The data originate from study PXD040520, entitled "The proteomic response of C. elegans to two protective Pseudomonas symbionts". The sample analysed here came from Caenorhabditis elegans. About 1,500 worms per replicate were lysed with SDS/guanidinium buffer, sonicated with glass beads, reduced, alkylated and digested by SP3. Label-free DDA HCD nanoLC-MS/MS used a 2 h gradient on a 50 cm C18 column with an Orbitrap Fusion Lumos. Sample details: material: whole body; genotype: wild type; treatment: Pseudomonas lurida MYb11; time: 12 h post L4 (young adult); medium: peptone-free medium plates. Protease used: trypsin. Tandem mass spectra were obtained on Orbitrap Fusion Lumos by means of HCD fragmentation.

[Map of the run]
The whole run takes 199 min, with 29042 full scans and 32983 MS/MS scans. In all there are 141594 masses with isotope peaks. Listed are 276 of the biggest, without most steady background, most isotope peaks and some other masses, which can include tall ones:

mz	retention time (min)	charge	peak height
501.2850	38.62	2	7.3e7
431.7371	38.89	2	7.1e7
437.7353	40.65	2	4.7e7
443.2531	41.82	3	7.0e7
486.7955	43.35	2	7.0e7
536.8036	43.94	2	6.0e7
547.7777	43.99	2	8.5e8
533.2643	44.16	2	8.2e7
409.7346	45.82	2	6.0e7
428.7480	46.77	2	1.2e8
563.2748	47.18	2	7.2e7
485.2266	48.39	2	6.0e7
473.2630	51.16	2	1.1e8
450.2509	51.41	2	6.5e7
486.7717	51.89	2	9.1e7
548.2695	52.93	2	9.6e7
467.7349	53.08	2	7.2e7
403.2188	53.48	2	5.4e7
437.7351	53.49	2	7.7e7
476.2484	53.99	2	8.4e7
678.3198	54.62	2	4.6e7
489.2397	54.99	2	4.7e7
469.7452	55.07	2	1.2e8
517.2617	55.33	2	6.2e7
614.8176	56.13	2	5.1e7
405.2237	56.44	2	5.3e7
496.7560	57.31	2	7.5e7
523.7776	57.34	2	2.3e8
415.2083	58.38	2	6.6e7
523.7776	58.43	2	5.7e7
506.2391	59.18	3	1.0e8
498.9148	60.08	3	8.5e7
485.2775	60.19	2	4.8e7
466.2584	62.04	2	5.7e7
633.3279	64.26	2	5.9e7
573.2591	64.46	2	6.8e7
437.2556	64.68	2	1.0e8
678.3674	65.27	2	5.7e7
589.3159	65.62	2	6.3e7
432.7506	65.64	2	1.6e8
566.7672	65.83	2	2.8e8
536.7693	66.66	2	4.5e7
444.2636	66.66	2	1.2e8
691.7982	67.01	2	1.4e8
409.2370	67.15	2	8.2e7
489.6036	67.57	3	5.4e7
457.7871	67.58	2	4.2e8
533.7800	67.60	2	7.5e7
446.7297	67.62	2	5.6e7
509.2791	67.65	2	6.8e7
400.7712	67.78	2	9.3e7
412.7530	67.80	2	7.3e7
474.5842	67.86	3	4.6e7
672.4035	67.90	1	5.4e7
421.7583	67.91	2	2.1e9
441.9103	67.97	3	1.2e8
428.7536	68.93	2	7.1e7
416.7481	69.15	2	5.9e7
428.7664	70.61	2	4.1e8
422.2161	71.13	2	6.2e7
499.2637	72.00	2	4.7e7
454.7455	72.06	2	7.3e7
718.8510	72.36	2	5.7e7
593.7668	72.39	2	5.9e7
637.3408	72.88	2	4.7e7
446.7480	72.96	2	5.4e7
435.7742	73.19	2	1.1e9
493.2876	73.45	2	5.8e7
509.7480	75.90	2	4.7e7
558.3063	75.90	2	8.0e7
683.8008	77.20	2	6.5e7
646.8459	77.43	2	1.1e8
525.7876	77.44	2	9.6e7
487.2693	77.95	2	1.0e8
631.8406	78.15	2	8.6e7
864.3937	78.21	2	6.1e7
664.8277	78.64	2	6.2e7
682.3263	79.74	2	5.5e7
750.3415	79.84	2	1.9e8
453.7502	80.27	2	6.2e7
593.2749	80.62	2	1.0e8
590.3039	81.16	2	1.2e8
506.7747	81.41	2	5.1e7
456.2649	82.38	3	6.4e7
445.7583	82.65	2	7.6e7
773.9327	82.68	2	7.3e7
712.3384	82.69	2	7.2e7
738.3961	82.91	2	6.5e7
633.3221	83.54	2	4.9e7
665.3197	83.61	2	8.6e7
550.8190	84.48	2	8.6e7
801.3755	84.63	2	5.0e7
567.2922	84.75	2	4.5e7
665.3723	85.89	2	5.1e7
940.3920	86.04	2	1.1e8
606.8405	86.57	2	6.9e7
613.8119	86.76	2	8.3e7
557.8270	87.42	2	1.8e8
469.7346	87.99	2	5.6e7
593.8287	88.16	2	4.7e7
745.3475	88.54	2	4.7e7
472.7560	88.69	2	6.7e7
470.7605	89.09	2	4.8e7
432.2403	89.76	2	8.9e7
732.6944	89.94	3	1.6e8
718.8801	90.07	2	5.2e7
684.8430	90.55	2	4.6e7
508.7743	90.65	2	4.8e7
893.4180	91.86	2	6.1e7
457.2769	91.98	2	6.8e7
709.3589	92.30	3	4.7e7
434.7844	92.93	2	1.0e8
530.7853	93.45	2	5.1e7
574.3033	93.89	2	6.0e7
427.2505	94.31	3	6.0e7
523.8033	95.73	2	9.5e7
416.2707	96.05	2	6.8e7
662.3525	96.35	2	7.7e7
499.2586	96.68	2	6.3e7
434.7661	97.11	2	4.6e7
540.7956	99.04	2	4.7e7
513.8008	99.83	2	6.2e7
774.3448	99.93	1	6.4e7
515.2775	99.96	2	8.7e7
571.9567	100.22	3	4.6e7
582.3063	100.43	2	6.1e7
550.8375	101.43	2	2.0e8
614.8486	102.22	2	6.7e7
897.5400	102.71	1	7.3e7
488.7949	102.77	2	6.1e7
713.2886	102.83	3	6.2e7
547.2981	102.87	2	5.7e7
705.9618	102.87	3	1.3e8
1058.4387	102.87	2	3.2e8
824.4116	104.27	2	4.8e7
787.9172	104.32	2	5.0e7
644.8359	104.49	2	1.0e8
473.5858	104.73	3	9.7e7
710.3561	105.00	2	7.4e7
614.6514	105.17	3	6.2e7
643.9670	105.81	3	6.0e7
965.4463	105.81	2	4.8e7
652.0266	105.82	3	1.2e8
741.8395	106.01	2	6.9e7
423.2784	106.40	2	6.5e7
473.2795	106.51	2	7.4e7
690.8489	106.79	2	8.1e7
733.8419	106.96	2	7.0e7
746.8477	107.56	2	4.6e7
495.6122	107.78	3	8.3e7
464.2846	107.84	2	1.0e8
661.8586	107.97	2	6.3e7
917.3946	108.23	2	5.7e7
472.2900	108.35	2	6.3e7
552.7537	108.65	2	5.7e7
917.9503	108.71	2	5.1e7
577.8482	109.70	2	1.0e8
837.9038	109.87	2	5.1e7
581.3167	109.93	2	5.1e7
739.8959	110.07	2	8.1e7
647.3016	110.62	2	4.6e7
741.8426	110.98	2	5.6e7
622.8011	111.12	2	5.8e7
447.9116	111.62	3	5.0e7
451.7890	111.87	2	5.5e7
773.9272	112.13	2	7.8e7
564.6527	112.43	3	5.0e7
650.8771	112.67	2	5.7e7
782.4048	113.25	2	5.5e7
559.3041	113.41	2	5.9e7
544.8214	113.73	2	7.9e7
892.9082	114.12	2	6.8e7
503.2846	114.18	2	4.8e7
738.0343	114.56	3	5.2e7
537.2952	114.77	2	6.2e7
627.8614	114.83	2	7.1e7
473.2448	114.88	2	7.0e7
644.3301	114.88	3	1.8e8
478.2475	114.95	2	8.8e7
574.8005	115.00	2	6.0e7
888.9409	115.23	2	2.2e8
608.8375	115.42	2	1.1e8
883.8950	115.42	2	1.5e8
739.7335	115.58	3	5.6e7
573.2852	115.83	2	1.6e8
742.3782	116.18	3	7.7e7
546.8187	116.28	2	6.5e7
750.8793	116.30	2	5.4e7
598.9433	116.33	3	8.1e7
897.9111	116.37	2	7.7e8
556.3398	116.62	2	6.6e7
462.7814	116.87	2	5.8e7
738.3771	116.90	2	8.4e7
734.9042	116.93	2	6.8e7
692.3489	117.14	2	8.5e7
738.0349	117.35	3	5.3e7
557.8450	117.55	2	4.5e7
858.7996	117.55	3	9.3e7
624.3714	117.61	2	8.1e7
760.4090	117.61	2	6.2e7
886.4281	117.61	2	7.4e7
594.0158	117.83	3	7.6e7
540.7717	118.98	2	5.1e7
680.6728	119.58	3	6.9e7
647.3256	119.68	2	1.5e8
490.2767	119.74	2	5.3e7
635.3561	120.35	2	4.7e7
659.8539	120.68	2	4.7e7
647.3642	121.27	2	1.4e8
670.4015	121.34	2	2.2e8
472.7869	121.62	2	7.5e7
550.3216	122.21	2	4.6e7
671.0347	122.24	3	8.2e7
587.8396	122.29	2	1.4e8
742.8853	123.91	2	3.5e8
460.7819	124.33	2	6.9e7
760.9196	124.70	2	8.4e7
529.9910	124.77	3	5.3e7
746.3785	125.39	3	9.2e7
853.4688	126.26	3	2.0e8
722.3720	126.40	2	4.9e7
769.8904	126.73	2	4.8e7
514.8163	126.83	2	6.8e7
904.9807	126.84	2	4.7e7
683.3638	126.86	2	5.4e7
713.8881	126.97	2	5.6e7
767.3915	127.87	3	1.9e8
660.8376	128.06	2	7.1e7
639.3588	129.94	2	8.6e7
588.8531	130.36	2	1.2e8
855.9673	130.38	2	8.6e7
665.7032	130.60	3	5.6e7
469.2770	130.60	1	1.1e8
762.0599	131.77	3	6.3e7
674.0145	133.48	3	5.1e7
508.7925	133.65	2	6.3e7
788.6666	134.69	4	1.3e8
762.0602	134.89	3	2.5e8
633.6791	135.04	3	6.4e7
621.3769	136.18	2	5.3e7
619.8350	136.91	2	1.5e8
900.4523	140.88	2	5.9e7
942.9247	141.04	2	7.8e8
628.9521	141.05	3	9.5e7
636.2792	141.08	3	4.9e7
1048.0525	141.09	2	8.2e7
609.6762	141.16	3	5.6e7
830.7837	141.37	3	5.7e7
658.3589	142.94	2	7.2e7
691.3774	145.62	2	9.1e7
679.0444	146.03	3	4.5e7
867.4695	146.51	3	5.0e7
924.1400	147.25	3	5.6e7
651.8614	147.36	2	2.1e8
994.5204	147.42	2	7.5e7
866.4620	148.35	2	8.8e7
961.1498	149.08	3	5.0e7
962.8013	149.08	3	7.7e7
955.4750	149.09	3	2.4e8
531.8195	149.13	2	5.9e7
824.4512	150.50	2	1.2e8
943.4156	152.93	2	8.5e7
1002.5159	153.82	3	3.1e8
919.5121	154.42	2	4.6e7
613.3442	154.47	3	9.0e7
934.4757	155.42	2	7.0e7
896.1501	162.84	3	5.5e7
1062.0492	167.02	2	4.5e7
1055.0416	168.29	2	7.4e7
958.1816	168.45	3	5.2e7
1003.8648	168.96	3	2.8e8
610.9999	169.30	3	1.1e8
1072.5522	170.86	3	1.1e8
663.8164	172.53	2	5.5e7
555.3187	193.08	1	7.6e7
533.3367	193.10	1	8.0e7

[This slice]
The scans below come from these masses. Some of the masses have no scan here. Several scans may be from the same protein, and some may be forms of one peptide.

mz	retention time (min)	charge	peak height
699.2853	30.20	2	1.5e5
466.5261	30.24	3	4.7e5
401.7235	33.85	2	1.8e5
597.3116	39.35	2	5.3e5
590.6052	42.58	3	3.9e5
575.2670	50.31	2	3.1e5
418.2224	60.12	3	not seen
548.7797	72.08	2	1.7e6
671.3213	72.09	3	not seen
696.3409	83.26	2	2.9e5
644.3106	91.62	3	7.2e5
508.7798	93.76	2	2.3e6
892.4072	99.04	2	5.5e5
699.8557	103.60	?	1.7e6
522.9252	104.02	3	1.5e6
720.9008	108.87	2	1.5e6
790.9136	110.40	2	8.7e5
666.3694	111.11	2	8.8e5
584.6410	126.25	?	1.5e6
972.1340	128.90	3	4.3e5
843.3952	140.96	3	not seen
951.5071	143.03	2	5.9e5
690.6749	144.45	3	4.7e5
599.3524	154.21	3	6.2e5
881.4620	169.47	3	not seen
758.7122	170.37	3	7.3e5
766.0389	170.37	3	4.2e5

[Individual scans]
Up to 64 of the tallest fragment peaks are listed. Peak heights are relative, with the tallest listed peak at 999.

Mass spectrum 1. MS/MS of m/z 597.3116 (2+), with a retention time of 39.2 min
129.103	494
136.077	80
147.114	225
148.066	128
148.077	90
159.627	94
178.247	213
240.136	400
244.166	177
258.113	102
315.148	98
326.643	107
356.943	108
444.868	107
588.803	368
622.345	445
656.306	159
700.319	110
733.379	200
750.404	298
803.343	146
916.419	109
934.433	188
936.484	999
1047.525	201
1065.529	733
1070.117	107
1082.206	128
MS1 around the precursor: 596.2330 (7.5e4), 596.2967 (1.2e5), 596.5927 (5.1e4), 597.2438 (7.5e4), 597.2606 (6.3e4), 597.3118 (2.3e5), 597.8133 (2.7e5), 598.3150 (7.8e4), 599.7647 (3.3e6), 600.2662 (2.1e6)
Peptide matches: {"KEWQSSSTLK": 0.99}
Fragment annotation: 129.103 -> y(1)-H2O+; 147.114 -> y(1)+; 240.136 -> b(2)-H2O+; 315.148 -> internal-WQ; 588.803 -> p-NH3++; 622.345 -> y(6)+; 733.379 -> y(7)-NH3+; 750.404 -> y(7)+; 916.419 -> b(8)-H2O+; 934.433 -> b(8)+; 936.484 -> y(8)+; 1047.525 -> b(9)+; 1065.529 -> y(9)+

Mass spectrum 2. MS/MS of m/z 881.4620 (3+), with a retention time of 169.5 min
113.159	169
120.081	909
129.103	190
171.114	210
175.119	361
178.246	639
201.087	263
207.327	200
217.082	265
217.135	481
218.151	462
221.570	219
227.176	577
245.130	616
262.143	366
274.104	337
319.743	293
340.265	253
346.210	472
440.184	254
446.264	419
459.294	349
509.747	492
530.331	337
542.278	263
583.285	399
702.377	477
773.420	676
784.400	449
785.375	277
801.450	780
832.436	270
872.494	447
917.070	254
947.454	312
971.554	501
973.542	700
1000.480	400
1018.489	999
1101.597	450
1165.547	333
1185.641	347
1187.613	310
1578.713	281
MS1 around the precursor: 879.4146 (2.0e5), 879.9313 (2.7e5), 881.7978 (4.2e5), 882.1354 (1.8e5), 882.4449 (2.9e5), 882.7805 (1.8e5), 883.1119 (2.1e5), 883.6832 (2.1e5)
Peptide matches: {"ILLLDEATSALDAESEGIVQQALDK": 0.90}
Fragment annotation: 129.103 -> y(1)-H2O+; 227.176 -> b(2)+; 262.143 -> y(2)+; 274.104 -> internal-SEG; 340.265 -> b(3)+; 446.264 -> y(4)+; 542.278 -> y(10)-NH3++; 702.377 -> y(6)+; 801.450 -> y(7)+; 971.554 -> y(9)+; 1187.613 -> y(11)+

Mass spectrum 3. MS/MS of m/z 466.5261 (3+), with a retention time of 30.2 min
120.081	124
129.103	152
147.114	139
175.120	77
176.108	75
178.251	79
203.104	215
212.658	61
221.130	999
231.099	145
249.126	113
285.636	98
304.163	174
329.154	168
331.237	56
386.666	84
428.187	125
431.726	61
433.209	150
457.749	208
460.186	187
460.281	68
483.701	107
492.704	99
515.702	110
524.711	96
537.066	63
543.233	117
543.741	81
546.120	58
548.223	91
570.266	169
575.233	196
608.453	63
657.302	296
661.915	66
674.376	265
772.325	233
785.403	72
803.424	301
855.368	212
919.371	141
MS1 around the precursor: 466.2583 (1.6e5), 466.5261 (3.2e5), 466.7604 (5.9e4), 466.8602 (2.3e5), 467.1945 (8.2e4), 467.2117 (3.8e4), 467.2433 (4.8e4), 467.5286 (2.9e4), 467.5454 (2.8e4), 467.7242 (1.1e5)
Peptide matches: {"TFTEM[Oxidation]DSHEER": 0.99}
Fragment annotation: 120.081 -> imm(F); 175.120 -> y(1)+; 203.104 -> internal-TE-CO; 221.130 -> a(2)+; 231.099 -> internal-TE; 249.126 -> b(2)+; 285.636 -> y(4)++; 304.163 -> y(2)+; 329.154 -> y(5)++; 386.666 -> y(6)++; 428.187 -> y(7)-CH4SO++; 433.209 -> y(3)+; 460.186 -> y(7)++; 515.702 -> y(8)-H2O++; 524.711 -> y(8)++; 543.233 -> y(9)-CH4SO++; 570.266 -> y(4)+; 575.233 -> y(9)++; 657.302 -> y(5)+; 772.325 -> y(6)+; 855.368 -> y(7)-CH4SO+; 919.371 -> y(7)+

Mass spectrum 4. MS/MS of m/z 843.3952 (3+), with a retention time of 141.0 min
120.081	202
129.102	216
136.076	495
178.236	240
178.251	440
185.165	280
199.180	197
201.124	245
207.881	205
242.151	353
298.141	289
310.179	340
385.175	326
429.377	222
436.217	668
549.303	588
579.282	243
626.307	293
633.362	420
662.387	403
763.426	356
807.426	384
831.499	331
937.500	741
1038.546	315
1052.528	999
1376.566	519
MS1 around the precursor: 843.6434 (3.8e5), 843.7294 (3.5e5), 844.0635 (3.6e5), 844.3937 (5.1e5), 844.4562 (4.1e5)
Peptide matches: {"DSLSLQEISC[Carbamidomethyl]DEVDSSTLLSSSR": 0.90}
Fragment annotation: 201.124 -> internal-SL; 242.151 -> internal-LQ; 298.141 -> b(3)-H2O+; 385.175 -> b(4)-H2O+; 436.217 -> y(4)+; 549.303 -> y(5)+; 662.387 -> y(6)+; 937.500 -> y(9)+; 1052.528 -> y(10)+

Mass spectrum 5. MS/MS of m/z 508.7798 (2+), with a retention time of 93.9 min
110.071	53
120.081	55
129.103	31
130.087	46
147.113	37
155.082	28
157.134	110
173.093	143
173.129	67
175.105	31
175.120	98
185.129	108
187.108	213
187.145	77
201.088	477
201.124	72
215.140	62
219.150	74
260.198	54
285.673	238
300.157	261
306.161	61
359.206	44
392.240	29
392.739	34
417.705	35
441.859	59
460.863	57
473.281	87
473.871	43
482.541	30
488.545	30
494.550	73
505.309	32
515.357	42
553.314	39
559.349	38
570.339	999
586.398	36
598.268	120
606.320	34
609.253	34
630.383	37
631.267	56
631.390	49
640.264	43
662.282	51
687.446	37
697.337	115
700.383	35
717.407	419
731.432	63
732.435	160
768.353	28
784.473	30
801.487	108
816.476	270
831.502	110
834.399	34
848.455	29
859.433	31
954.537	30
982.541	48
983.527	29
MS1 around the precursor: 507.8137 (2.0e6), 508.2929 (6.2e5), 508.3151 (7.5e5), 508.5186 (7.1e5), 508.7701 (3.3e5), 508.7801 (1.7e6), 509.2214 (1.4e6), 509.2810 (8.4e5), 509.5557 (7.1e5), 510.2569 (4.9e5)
Peptide matches: {"AEVFPGLQR": 0.99}
Fragment annotation: 120.081 -> imm(F); 155.082 -> internal-PG; 173.093 -> a(2)+; 175.120 -> y(1)+; 201.088 -> b(2)+; 285.673 -> y(5)++; 300.157 -> b(3)+; 359.206 -> y(6)++; 473.281 -> y(4)+; 553.314 -> y(5)-NH3+; 570.339 -> y(5)+; 700.383 -> y(6)-NH3+; 717.407 -> y(6)+; 816.476 -> y(7)+

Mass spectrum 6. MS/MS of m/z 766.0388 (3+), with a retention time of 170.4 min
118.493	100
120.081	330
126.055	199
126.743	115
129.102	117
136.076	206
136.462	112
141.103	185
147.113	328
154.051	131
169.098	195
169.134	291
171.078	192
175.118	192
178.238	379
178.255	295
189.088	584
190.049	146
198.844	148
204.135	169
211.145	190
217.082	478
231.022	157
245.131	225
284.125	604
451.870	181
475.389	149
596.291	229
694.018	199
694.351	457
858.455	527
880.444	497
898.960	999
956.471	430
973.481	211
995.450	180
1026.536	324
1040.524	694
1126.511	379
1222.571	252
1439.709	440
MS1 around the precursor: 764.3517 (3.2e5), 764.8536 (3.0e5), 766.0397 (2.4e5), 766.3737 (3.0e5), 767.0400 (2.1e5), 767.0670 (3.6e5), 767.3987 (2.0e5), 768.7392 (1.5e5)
Peptide matches: {"SEPADPFISLLMDPLEESVGK with a sodium ion in place of a proton (+21.982 Da) (unlocalised)": 0.40}
Fragment annotation: 120.081 -> imm(F); 129.102 -> y(1)-H2O+; 141.103 -> internal-PA-CO; 147.113 -> y(1)+; 169.098 -> internal-PA; 189.088 -> a(2)+; 204.135 -> y(2)+; 211.145 -> internal-PL; 217.082 -> b(2)+; 245.131 -> internal-PF; 284.125 -> internal-PAD; 694.018 -> y(19)+++; 694.351 -> y(19)+++ M+1; 858.455 -> y(8)+; 898.960 -> y(16)++; 956.471 -> y(17)++; 995.450 -> y(9)+; 1040.524 -> y(19)++; 1126.511 -> y(10)+; 1222.571 -> y(11)-NH3+; 1439.709 -> y(13)+

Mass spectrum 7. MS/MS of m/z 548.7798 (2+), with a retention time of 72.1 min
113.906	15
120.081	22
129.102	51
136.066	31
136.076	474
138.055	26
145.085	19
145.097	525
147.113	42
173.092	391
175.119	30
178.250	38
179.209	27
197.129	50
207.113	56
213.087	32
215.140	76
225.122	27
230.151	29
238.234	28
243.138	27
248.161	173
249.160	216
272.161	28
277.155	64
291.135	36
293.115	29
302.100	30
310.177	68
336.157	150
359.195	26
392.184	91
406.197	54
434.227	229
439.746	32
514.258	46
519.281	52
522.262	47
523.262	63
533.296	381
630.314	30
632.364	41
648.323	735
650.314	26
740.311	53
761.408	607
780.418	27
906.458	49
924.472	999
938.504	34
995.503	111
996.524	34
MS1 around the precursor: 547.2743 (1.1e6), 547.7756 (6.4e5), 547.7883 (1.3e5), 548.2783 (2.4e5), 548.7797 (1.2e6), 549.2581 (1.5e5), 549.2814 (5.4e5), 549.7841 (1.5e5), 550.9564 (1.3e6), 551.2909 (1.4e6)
Peptide matches: {"TAYLDVGETK": 0.99}
Fragment annotation: 129.102 -> y(1)-H2O+; 136.076 -> imm(Y); 145.097 -> a(2)+; 147.113 -> y(1)+; 173.092 -> b(2)+; 230.151 -> y(2)-H2O+; 248.161 -> y(2)+; 249.160 -> internal-YL-CO; 277.155 -> internal-YL; 336.157 -> b(3)+; 359.195 -> y(3)-H2O+; 392.184 -> internal-YLD; 434.227 -> y(4)+; 533.296 -> y(5)+; 630.314 -> y(6)-H2O+; 648.323 -> y(6)+; 761.408 -> y(7)+; 906.458 -> y(8)-H2O+; 924.472 -> y(8)+; 995.503 -> y(9)+

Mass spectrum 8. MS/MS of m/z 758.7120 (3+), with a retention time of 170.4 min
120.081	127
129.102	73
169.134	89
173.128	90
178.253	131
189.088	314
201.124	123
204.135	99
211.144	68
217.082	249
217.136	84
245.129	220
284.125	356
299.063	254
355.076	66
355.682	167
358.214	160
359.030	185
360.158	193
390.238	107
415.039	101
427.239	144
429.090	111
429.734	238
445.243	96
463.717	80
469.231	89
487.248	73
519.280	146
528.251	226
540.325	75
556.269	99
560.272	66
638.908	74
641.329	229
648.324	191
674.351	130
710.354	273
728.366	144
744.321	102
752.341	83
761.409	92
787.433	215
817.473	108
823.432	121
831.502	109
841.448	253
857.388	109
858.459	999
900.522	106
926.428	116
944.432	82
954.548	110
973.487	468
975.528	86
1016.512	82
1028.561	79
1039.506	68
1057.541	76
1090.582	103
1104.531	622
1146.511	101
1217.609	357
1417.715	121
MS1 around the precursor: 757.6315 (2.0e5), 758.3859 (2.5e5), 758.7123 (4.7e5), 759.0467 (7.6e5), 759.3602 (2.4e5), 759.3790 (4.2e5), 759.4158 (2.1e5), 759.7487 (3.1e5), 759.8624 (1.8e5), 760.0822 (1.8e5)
Peptide matches: {"SEPADPFISLLMDPLEESVGK": 0.99}
Fragment annotation: 120.081 -> imm(F); 129.102 -> y(1)-H2O+; 173.128 -> internal-IS-CO; 189.088 -> a(2)+; 201.124 -> internal-IS; 204.135 -> y(2)+; 211.144 -> internal-PL; 217.082 -> b(2)+; 217.136 -> internal-PF-CO; 245.129 -> internal-PF; 284.125 -> internal-PAD; 358.214 -> internal-PFI; 360.158 -> internal-DPF; 390.238 -> y(4)+; 429.734 -> y(8)++; 445.243 -> internal-PFIS; 469.231 -> internal-PLEE; 487.248 -> y(9)++; 519.280 -> y(5)+; 641.329 -> internal-PADPFI; 648.324 -> y(6)+; 744.321 -> b(7)+; 761.409 -> y(7)+; 858.459 -> y(8)+; 926.428 -> b(9)-H2O+; 944.432 -> b(9)+; 973.487 -> y(9)+; 1039.506 -> b(10)-H2O+; 1104.531 -> y(10)+; 1217.609 -> y(11)+; 1417.715 -> y(13)+

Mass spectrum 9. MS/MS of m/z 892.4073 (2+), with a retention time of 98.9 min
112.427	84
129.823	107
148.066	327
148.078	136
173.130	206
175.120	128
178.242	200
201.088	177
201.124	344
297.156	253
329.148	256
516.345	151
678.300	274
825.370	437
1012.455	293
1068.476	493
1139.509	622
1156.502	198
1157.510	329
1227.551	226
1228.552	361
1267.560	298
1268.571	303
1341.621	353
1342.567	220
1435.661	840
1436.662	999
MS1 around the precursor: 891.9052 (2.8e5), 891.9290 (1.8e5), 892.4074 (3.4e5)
Peptide matches: {"TVM[Oxidation]PAQAGWFGC[Carbamidomethyl]QSAR with an M+1 precursor": 0.99}
Fragment annotation: 173.130 -> a(2)+; 175.120 -> y(1)+; 201.124 -> b(2)+; 297.156 -> internal-PAQ; 678.300 -> y(6)+; 825.370 -> y(7)+; 1068.476 -> y(9)+; 1139.509 -> y(10)+; 1267.560 -> y(11)+; 1268.571 -> y(11)+ M+1; 1435.661 -> y(13)+; 1436.662 -> y(13)+ M+1

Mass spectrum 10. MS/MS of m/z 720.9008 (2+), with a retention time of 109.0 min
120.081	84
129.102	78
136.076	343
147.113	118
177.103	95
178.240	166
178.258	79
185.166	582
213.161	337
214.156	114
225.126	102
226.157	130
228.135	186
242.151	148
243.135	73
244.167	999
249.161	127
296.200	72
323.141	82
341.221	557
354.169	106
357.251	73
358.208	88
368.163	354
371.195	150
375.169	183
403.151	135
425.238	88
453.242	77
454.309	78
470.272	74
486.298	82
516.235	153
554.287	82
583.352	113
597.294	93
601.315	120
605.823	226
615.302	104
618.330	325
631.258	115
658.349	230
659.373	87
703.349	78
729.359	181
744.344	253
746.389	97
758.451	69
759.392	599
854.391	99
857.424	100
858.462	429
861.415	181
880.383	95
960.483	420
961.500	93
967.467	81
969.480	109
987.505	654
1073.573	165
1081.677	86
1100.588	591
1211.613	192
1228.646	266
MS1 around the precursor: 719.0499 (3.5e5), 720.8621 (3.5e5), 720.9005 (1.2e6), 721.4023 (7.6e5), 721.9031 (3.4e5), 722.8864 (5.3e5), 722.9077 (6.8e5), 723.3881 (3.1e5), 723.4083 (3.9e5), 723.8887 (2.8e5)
Peptide matches: {"IVQLEVTGDEIPK": 0.99}
Fragment annotation: 129.102 -> y(1)-H2O+; 147.113 -> y(1)+; 185.166 -> a(2)+; 213.161 -> b(2)+; 214.156 -> internal-QL-CO; 225.126 -> internal-LE-H2O; 226.157 -> y(2)-H2O+; 228.135 -> internal-VQ; 242.151 -> internal-QL; 243.135 -> internal-LE; 244.167 -> y(2)+; 341.221 -> b(3)+; 357.251 -> y(3)+; 371.195 -> y(7)-H2O++; 403.151 -> internal-TGDE; 454.309 -> b(4)+; 486.298 -> y(4)+; 583.352 -> b(5)+; 601.315 -> y(5)+; 605.823 -> y(11)-H2O++; 658.349 -> y(6)+; 759.392 -> y(7)+; 858.462 -> y(8)+; 969.480 -> y(9)-H2O+; 987.505 -> y(9)+; 1100.588 -> y(10)+; 1211.613 -> y(11)-NH3+; 1228.646 -> y(11)+
Likely also present: GFYIVDQPYNPK [z=2] - 358.208 -> y(3)+; 368.163 -> b(3)+; 618.330 -> y(5)+; 746.389 -> y(6)+; 861.415 -> y(7)+; 960.483 -> y(8)+; 1073.573 -> y(9)+

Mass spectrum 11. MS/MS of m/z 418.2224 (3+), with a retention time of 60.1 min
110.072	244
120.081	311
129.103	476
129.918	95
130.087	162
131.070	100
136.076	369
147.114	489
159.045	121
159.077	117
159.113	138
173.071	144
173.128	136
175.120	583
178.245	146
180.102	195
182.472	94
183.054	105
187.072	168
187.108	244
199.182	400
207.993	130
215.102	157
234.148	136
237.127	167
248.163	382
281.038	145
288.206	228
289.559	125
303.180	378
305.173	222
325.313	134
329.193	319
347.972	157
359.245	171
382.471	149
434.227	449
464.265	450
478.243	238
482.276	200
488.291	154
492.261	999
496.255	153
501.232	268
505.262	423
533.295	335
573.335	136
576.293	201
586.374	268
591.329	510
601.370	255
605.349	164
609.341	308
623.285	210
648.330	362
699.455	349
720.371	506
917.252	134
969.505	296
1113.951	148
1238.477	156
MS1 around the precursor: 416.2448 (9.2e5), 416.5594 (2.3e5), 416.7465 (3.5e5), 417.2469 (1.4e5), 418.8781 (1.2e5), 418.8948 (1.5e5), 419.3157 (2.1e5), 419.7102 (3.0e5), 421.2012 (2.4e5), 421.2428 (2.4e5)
Compared with scan 7, this peptide measures about 156.10 Da heavier. The peaks in common include scan 7's y(1)+, y(2)+, y(4)+, y(5)+ and y(6)+. Moved by the same mass: that scan's b(2)+ to 329.193 (b(3)+ here), b(3)+ to 492.261 (b(4)+ here).
Peptide matches: {"RTAYLDVGETK": 0.99}
Fragment annotation: 129.103 -> y(1)-H2O+; 130.087 -> y(1)-NH3+; 136.076 -> imm(Y); 147.114 -> y(1)+; 180.102 -> y(3)-H2O++; 248.163 -> y(2)+; 303.180 -> b(5)++; 329.193 -> b(3)+; 434.227 -> y(4)+; 464.265 -> a(4)+; 492.261 -> b(4)+; 533.295 -> y(5)+; 605.349 -> b(5)+; 648.330 -> y(6)+; 720.371 -> b(6)+

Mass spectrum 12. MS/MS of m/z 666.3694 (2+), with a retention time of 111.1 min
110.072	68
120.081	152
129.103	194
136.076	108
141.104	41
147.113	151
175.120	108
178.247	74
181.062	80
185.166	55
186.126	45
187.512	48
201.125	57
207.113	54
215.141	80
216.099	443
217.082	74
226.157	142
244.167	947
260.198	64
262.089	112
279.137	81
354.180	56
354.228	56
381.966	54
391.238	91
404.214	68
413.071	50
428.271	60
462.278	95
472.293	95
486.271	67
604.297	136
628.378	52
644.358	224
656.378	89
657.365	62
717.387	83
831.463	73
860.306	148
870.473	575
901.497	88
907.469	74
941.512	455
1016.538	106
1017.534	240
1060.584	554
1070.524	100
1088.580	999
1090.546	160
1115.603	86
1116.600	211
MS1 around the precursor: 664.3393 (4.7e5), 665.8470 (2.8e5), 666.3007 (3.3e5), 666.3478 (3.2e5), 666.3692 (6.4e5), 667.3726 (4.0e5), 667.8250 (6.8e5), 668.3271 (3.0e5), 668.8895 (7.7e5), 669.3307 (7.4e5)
Peptide matches: {"SRLEGLVDAFPK": 0.99}
Fragment annotation: 120.081 -> imm(F); 129.103 -> y(1)-H2O+; 147.113 -> y(1)+; 226.157 -> y(2)-H2O+; 244.167 -> y(2)+; 391.238 -> y(3)+; 462.278 -> y(4)+; 486.271 -> b(4)+; 628.378 -> a(6)+; 656.378 -> b(6)+; 657.365 -> p-H2O++; 870.473 -> b(8)+; 941.512 -> b(9)+; 1060.584 -> a(10)+; 1088.580 -> b(10)+

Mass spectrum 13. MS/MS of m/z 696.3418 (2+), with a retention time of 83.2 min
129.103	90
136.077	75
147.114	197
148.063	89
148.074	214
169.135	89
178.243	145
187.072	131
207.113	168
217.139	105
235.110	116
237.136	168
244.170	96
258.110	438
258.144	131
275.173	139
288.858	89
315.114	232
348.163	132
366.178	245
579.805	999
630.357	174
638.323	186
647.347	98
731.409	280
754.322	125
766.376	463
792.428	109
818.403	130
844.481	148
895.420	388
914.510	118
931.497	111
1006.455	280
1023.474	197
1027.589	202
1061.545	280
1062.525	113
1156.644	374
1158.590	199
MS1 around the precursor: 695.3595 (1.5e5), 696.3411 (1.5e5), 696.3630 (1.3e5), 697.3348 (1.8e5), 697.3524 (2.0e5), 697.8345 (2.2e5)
Peptide matches: unknown

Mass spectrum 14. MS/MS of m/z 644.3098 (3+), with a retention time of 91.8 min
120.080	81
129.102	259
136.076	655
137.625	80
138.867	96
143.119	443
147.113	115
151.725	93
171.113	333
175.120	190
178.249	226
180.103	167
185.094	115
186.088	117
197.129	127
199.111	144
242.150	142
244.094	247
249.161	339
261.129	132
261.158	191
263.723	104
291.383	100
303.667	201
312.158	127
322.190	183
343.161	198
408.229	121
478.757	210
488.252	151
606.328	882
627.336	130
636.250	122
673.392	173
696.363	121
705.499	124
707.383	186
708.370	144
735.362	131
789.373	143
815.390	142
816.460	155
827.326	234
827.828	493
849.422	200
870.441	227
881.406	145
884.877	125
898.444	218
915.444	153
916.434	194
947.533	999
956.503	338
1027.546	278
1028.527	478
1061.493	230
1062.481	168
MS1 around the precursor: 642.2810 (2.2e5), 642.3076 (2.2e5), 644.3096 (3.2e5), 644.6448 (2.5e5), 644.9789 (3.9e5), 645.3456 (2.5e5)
Peptide matches: {"GLANPSKDDYYTPTFNK": 0.99}
Fragment annotation: 120.080 -> imm(F); 129.102 -> y(1)-H2O+; 136.076 -> imm(Y); 143.119 -> a(2)+; 147.113 -> y(1)+; 171.113 -> b(2)+; 242.150 -> b(3)+; 261.158 -> y(2)+; 303.667 -> y(5)++; 408.229 -> y(3)+; 606.328 -> y(5)+; 707.383 -> y(6)+; 870.441 -> y(7)+; 881.406 -> b(9)-NH3+; 898.444 -> b(9)+; 1061.493 -> b(10)+

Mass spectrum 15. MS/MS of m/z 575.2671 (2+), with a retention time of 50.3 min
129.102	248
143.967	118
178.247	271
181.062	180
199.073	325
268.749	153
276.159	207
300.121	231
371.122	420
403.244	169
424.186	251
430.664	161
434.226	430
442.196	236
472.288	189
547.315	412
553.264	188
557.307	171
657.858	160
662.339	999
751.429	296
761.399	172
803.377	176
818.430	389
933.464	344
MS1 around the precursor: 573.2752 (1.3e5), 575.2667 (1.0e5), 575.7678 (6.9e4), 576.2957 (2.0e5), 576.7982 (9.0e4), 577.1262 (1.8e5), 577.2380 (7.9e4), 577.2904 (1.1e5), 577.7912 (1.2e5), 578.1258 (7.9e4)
Peptide matches: {"ESDGVDIASEK": 0.99}
Fragment annotation: 129.102 -> y(1)-H2O+; 199.073 -> b(2)-H2O+; 276.159 -> y(2)+; 371.122 -> b(4)-H2O+; 434.226 -> y(4)+; 547.315 -> y(5)+; 662.339 -> y(6)+; 761.399 -> y(7)+; 818.430 -> y(8)+; 933.464 -> y(9)+

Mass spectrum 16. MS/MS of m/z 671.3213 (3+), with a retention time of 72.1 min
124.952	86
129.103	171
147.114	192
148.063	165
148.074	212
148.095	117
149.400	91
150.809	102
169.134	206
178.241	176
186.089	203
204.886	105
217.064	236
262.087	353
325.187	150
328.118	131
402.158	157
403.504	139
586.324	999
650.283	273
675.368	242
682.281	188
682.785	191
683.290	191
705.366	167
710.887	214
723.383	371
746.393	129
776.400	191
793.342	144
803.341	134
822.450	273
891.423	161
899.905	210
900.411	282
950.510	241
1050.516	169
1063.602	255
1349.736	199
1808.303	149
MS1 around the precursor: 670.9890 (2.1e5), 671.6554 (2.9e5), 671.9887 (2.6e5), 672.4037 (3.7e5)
Peptide matches: {"M[Oxidation]NN[Deamidated]GSAAGTQLQVHPNLDK": 0.90}
Fragment annotation: 129.103 -> y(1)-H2O+; 147.114 -> y(1)+; 262.087 -> b(2)+; 325.187 -> internal-PNL; 586.324 -> y(5)+; 675.368 -> y(12)++; 705.366 -> y(6)-H2O+; 710.887 -> y(13)++; 723.383 -> y(6)+; 746.393 -> y(14)++; 822.450 -> y(7)+; 950.510 -> y(8)+; 1063.602 -> y(9)+; 1349.736 -> y(12)+

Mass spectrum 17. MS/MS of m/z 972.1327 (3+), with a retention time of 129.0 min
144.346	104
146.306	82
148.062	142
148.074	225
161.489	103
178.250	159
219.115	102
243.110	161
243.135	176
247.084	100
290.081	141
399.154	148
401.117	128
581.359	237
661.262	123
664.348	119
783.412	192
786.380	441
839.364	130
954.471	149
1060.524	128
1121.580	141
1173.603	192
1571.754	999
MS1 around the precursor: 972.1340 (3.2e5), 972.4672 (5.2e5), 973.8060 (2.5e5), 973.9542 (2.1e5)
Peptide matches: {"LEEC[Carbamidomethyl]EITLNQIPGEDLNYSDHVGLR": 0.90}
Fragment annotation: 243.110 -> internal-NQ; 243.135 -> b(2)+; 290.081 -> internal-EC[Carbamidomethyl]; 399.154 -> internal-PGED; 581.359 -> y(5)+; 661.262 -> b(5)+; 783.412 -> y(7)+; 786.380 -> y(14)++; 1060.524 -> y(9)+; 1173.603 -> y(10)+; 1571.754 -> y(14)+

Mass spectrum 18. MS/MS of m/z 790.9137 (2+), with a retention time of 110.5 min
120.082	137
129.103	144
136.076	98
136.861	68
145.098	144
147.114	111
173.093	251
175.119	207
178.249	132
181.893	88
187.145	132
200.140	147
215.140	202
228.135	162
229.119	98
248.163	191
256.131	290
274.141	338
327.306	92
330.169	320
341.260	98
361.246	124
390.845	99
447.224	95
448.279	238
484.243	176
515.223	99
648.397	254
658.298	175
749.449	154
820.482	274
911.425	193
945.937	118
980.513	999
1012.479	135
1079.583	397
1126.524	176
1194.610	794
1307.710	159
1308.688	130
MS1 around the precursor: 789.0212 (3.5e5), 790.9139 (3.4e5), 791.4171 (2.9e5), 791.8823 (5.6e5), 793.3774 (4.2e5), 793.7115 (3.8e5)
Peptide matches: {"TATLDVC[Carbamidomethyl]ATSLSITK": 0.99}
Fragment annotation: 129.103 -> y(1)-H2O+; 145.098 -> a(2)+; 147.114 -> y(1)+; 173.093 -> b(2)+; 187.145 -> internal-TL-CO; 215.140 -> internal-TL; 229.119 -> internal-LD; 248.163 -> y(2)+; 256.131 -> b(3)-H2O+; 274.141 -> b(3)+; 330.169 -> internal-TLD; 361.246 -> y(3)+; 448.279 -> y(4)+; 484.243 -> b(5)-H2O+; 648.397 -> y(6)+; 749.449 -> y(7)+; 820.482 -> y(8)+; 980.513 -> y(9)+; 1079.583 -> y(10)+; 1194.610 -> y(11)+

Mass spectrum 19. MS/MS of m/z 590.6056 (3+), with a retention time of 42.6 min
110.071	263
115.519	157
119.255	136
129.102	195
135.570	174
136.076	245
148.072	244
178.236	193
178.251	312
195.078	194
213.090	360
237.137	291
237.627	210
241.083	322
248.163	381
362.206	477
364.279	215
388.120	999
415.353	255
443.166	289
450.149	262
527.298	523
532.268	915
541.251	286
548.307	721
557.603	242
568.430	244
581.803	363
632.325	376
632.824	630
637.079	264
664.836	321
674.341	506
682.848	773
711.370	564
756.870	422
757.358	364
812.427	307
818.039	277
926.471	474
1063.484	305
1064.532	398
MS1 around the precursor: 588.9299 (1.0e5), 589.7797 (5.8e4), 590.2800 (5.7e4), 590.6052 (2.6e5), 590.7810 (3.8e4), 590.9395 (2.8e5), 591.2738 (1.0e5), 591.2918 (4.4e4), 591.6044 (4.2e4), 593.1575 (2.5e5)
Peptide matches: {"EEM[Oxidation]TTVHNTYSVNTK": 0.99}
Fragment annotation: 110.071 -> imm(H); 129.102 -> y(1)-H2O+; 136.076 -> imm(Y); 237.137 -> internal-VH; 241.083 -> b(2)-H2O+; 248.163 -> y(2)+; 362.206 -> y(3)+; 388.120 -> b(3)-H2O+; 532.268 -> y(9)++; 548.307 -> y(5)+; 581.803 -> y(10)++; 632.325 -> y(11)++; 674.341 -> y(12)-NH3++; 682.848 -> y(12)++; 711.370 -> y(6)+; 812.427 -> y(7)+; 926.471 -> y(8)+

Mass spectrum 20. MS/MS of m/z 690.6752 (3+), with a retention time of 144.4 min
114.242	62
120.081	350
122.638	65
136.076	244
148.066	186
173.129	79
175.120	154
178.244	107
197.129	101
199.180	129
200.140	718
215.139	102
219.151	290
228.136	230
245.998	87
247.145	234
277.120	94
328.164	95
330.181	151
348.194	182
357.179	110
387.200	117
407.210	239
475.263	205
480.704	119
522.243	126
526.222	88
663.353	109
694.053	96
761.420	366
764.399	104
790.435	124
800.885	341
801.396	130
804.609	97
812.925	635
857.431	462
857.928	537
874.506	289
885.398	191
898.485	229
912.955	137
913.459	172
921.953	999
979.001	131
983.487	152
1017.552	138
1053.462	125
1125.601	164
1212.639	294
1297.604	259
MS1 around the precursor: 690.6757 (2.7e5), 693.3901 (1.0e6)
Peptide matches: {"NLEIFRPFPASFEDMTR": 0.99}
Fragment annotation: 120.081 -> imm(F); 175.120 -> y(1)+; 200.140 -> a(2)+; 228.136 -> b(2)+; 277.120 -> internal-FE; 357.179 -> b(3)+; 407.210 -> y(3)+; 800.885 -> y(13)++; 857.431 -> y(14)++; 857.928 -> y(14)++ M+1; 912.955 -> y(15)-H2O++; 913.459 -> y(15)-H2O++ M+1; 921.953 -> y(15)++; 1017.552 -> b(8)+; 1297.604 -> y(11)+

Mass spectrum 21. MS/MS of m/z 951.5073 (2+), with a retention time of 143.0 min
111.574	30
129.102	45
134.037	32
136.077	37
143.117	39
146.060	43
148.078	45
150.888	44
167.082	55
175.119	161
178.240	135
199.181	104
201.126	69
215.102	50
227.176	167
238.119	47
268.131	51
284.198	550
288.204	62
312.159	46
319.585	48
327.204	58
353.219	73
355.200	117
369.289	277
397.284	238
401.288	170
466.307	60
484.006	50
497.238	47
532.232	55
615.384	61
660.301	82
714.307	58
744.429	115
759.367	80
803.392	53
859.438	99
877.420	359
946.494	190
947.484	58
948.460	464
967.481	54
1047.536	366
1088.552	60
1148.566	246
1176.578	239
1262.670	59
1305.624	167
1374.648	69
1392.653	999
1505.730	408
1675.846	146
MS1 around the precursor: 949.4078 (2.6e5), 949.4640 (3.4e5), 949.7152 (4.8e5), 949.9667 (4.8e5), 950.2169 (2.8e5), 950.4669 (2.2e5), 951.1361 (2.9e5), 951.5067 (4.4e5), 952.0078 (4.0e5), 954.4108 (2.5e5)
Peptide matches: {"ILGLISEETSDEVDIIR": 0.99}
Fragment annotation: 175.119 -> y(1)+; 199.181 -> a(2)+; 201.126 -> internal-IS; 215.102 -> internal-VD; 227.176 -> b(2)+; 284.198 -> b(3)+; 288.204 -> y(2)+; 369.289 -> a(4)+; 397.284 -> b(4)+; 401.288 -> y(3)+; 615.384 -> y(5)+; 744.429 -> y(6)+; 946.494 -> y(8)+; 1047.536 -> y(9)+; 1176.578 -> y(10)+; 1305.624 -> y(11)+; 1374.648 -> y(12)-H2O+; 1392.653 -> y(12)+; 1505.730 -> y(13)+; 1675.846 -> y(15)+

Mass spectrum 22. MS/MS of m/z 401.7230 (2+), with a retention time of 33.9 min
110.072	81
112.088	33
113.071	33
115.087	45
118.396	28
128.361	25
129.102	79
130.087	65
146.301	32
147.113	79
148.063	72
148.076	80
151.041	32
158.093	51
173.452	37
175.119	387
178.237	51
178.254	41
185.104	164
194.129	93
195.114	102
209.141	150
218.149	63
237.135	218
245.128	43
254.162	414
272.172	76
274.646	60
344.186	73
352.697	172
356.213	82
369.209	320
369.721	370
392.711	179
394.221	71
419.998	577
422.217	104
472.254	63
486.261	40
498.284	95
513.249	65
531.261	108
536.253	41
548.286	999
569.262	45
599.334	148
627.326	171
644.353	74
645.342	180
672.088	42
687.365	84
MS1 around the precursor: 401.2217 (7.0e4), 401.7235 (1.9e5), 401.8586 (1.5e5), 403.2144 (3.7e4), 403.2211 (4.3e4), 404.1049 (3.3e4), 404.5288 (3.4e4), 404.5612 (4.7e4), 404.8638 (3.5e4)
Peptide matches: unidentified

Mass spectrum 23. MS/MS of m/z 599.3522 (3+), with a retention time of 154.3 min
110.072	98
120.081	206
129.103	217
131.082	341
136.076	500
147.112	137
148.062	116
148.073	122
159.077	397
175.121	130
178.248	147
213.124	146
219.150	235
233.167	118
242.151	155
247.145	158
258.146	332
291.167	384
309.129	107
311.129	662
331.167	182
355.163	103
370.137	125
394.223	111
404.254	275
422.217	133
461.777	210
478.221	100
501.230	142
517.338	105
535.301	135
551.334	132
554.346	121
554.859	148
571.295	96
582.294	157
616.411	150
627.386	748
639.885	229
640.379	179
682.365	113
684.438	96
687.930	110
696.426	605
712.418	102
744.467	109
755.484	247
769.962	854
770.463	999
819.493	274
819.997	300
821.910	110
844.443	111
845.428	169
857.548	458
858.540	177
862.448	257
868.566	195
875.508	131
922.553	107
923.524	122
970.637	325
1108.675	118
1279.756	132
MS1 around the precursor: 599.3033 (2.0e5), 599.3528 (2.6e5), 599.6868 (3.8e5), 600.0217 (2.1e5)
Peptide matches: {"SAVFLGNHIIQVLLGSK": 0.99}
Fragment annotation: 110.072 -> imm(H); 120.081 -> imm(F); 129.103 -> y(1)-H2O+; 131.082 -> a(2)+; 147.112 -> y(1)+; 159.077 -> b(2)+; 258.146 -> b(3)+; 291.167 -> y(3)+; 404.254 -> y(4)+; 422.217 -> internal-LGNH; 517.338 -> y(5)+; 554.346 -> y(10)++; 616.411 -> y(6)+; 639.885 -> y(12)++; 696.426 -> y(13)++; 744.467 -> y(7)+; 769.962 -> y(14)++; 770.463 -> y(14)++ M+1; 819.493 -> y(15)++; 819.997 -> y(15)++ M+1; 857.548 -> y(8)+; 970.637 -> y(9)+

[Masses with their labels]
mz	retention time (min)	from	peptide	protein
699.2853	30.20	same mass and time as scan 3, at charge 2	TFTEM[Oxidation]DSHEER	copd-1
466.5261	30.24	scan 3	TFTEM[Oxidation]DSHEER	copd-1
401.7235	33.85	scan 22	unassigned	-
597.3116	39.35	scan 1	KEWQSSSTLK	copd-1
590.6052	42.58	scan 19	EEM[Oxidation]TTVHNTYSVNTK	pgl-1
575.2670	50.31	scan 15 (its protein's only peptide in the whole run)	ESDGVDIASEK	pdhk-2 (rests on one peptide)
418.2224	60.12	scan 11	RTAYLDVGETK	ndub-6
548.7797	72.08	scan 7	TAYLDVGETK	ndub-6
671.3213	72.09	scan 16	M[Oxidation]NN[Deamidated]GSAAGTQLQVHPNLDK	copd-1
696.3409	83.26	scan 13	unassigned	-
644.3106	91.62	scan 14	GLANPSKDDYYTPTFNK	ndub-6
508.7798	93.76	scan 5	AEVFPGLQR	pgl-1 (or a close relative)
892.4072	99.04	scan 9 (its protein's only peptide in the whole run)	TVM[Oxidation]PAQAGWFGC[Carbamidomethyl]QSAR with an M+1 precursor	nspg-10 (rests on one peptide)
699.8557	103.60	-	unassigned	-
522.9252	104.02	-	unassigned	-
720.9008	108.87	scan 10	IVQLEVTGDEIPK	WD_REPEATS_REGION domain-containing protein (Q9XUU8)
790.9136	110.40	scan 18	TATLDVC[Carbamidomethyl]ATSLSITK	WD_REPEATS_REGION domain-containing protein (Q9XUU8)
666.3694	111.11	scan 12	SRLEGLVDAFPK	copd-1
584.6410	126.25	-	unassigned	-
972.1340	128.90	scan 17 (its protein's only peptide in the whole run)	LEEC[Carbamidomethyl]EITLNQIPGEDLNYSDHVGLR	T27F6.6 (rests on one peptide)
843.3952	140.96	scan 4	DSLSLQEISC[Carbamidomethyl]DEVDSSTLLSSSR	pgl-1
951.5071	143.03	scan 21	ILGLISEETSDEVDIIR	pgl-1
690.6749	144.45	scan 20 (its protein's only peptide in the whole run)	NLEIFRPFPASFEDMTR	hda-1 (rests on one peptide)
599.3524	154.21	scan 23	SAVFLGNHIIQVLLGSK	pgl-1
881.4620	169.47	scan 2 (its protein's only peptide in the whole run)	ILLLDEATSALDAESEGIVQQALDK	pgp-1 (rests on one peptide)
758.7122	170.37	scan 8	SEPADPFISLLMDPLEESVGK	pgl-1
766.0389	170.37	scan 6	SEPADPFISLLMDPLEESVGK with a sodium ion in place of a proton (+21.982 Da); the site is not settled (only a guess)	pgl-1, if the peptide is right

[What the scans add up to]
- Scans 1, 3, 12 and 16: 4 peptides of Probable coatomer subunit delta (copd-1, Q09236). These scans cover residues 28-39, 138-148 and 322-350 of its 515 residues.
- Scans 4, 5, 8, 19, 21 and 23: 6 peptides of Guanyl-specific ribonuclease pgl-1 (pgl-1, Q9TZQ3). These scans cover residues 174-190, 214-234, 294-302, 307-323, 476-490 and 511-533 of its 730 residues. 1 of the peptides could also come from a close relative. Scan 6 may belong here too.
- Scans 7, 11 and 14: 3 peptides of NADH dehydrogenase [ubiquinone] 1 beta subcomplex subunit 6 (ndub-6, Q23597). These scans cover residues 180-207 of its 210 residues.
- Scans 10 and 18: 2 peptides of WD_REPEATS_REGION domain-containing protein (CELE_K05C4.5, Q9XUU8). These scans cover residues 411-425 and 662-674 of its 686 residues.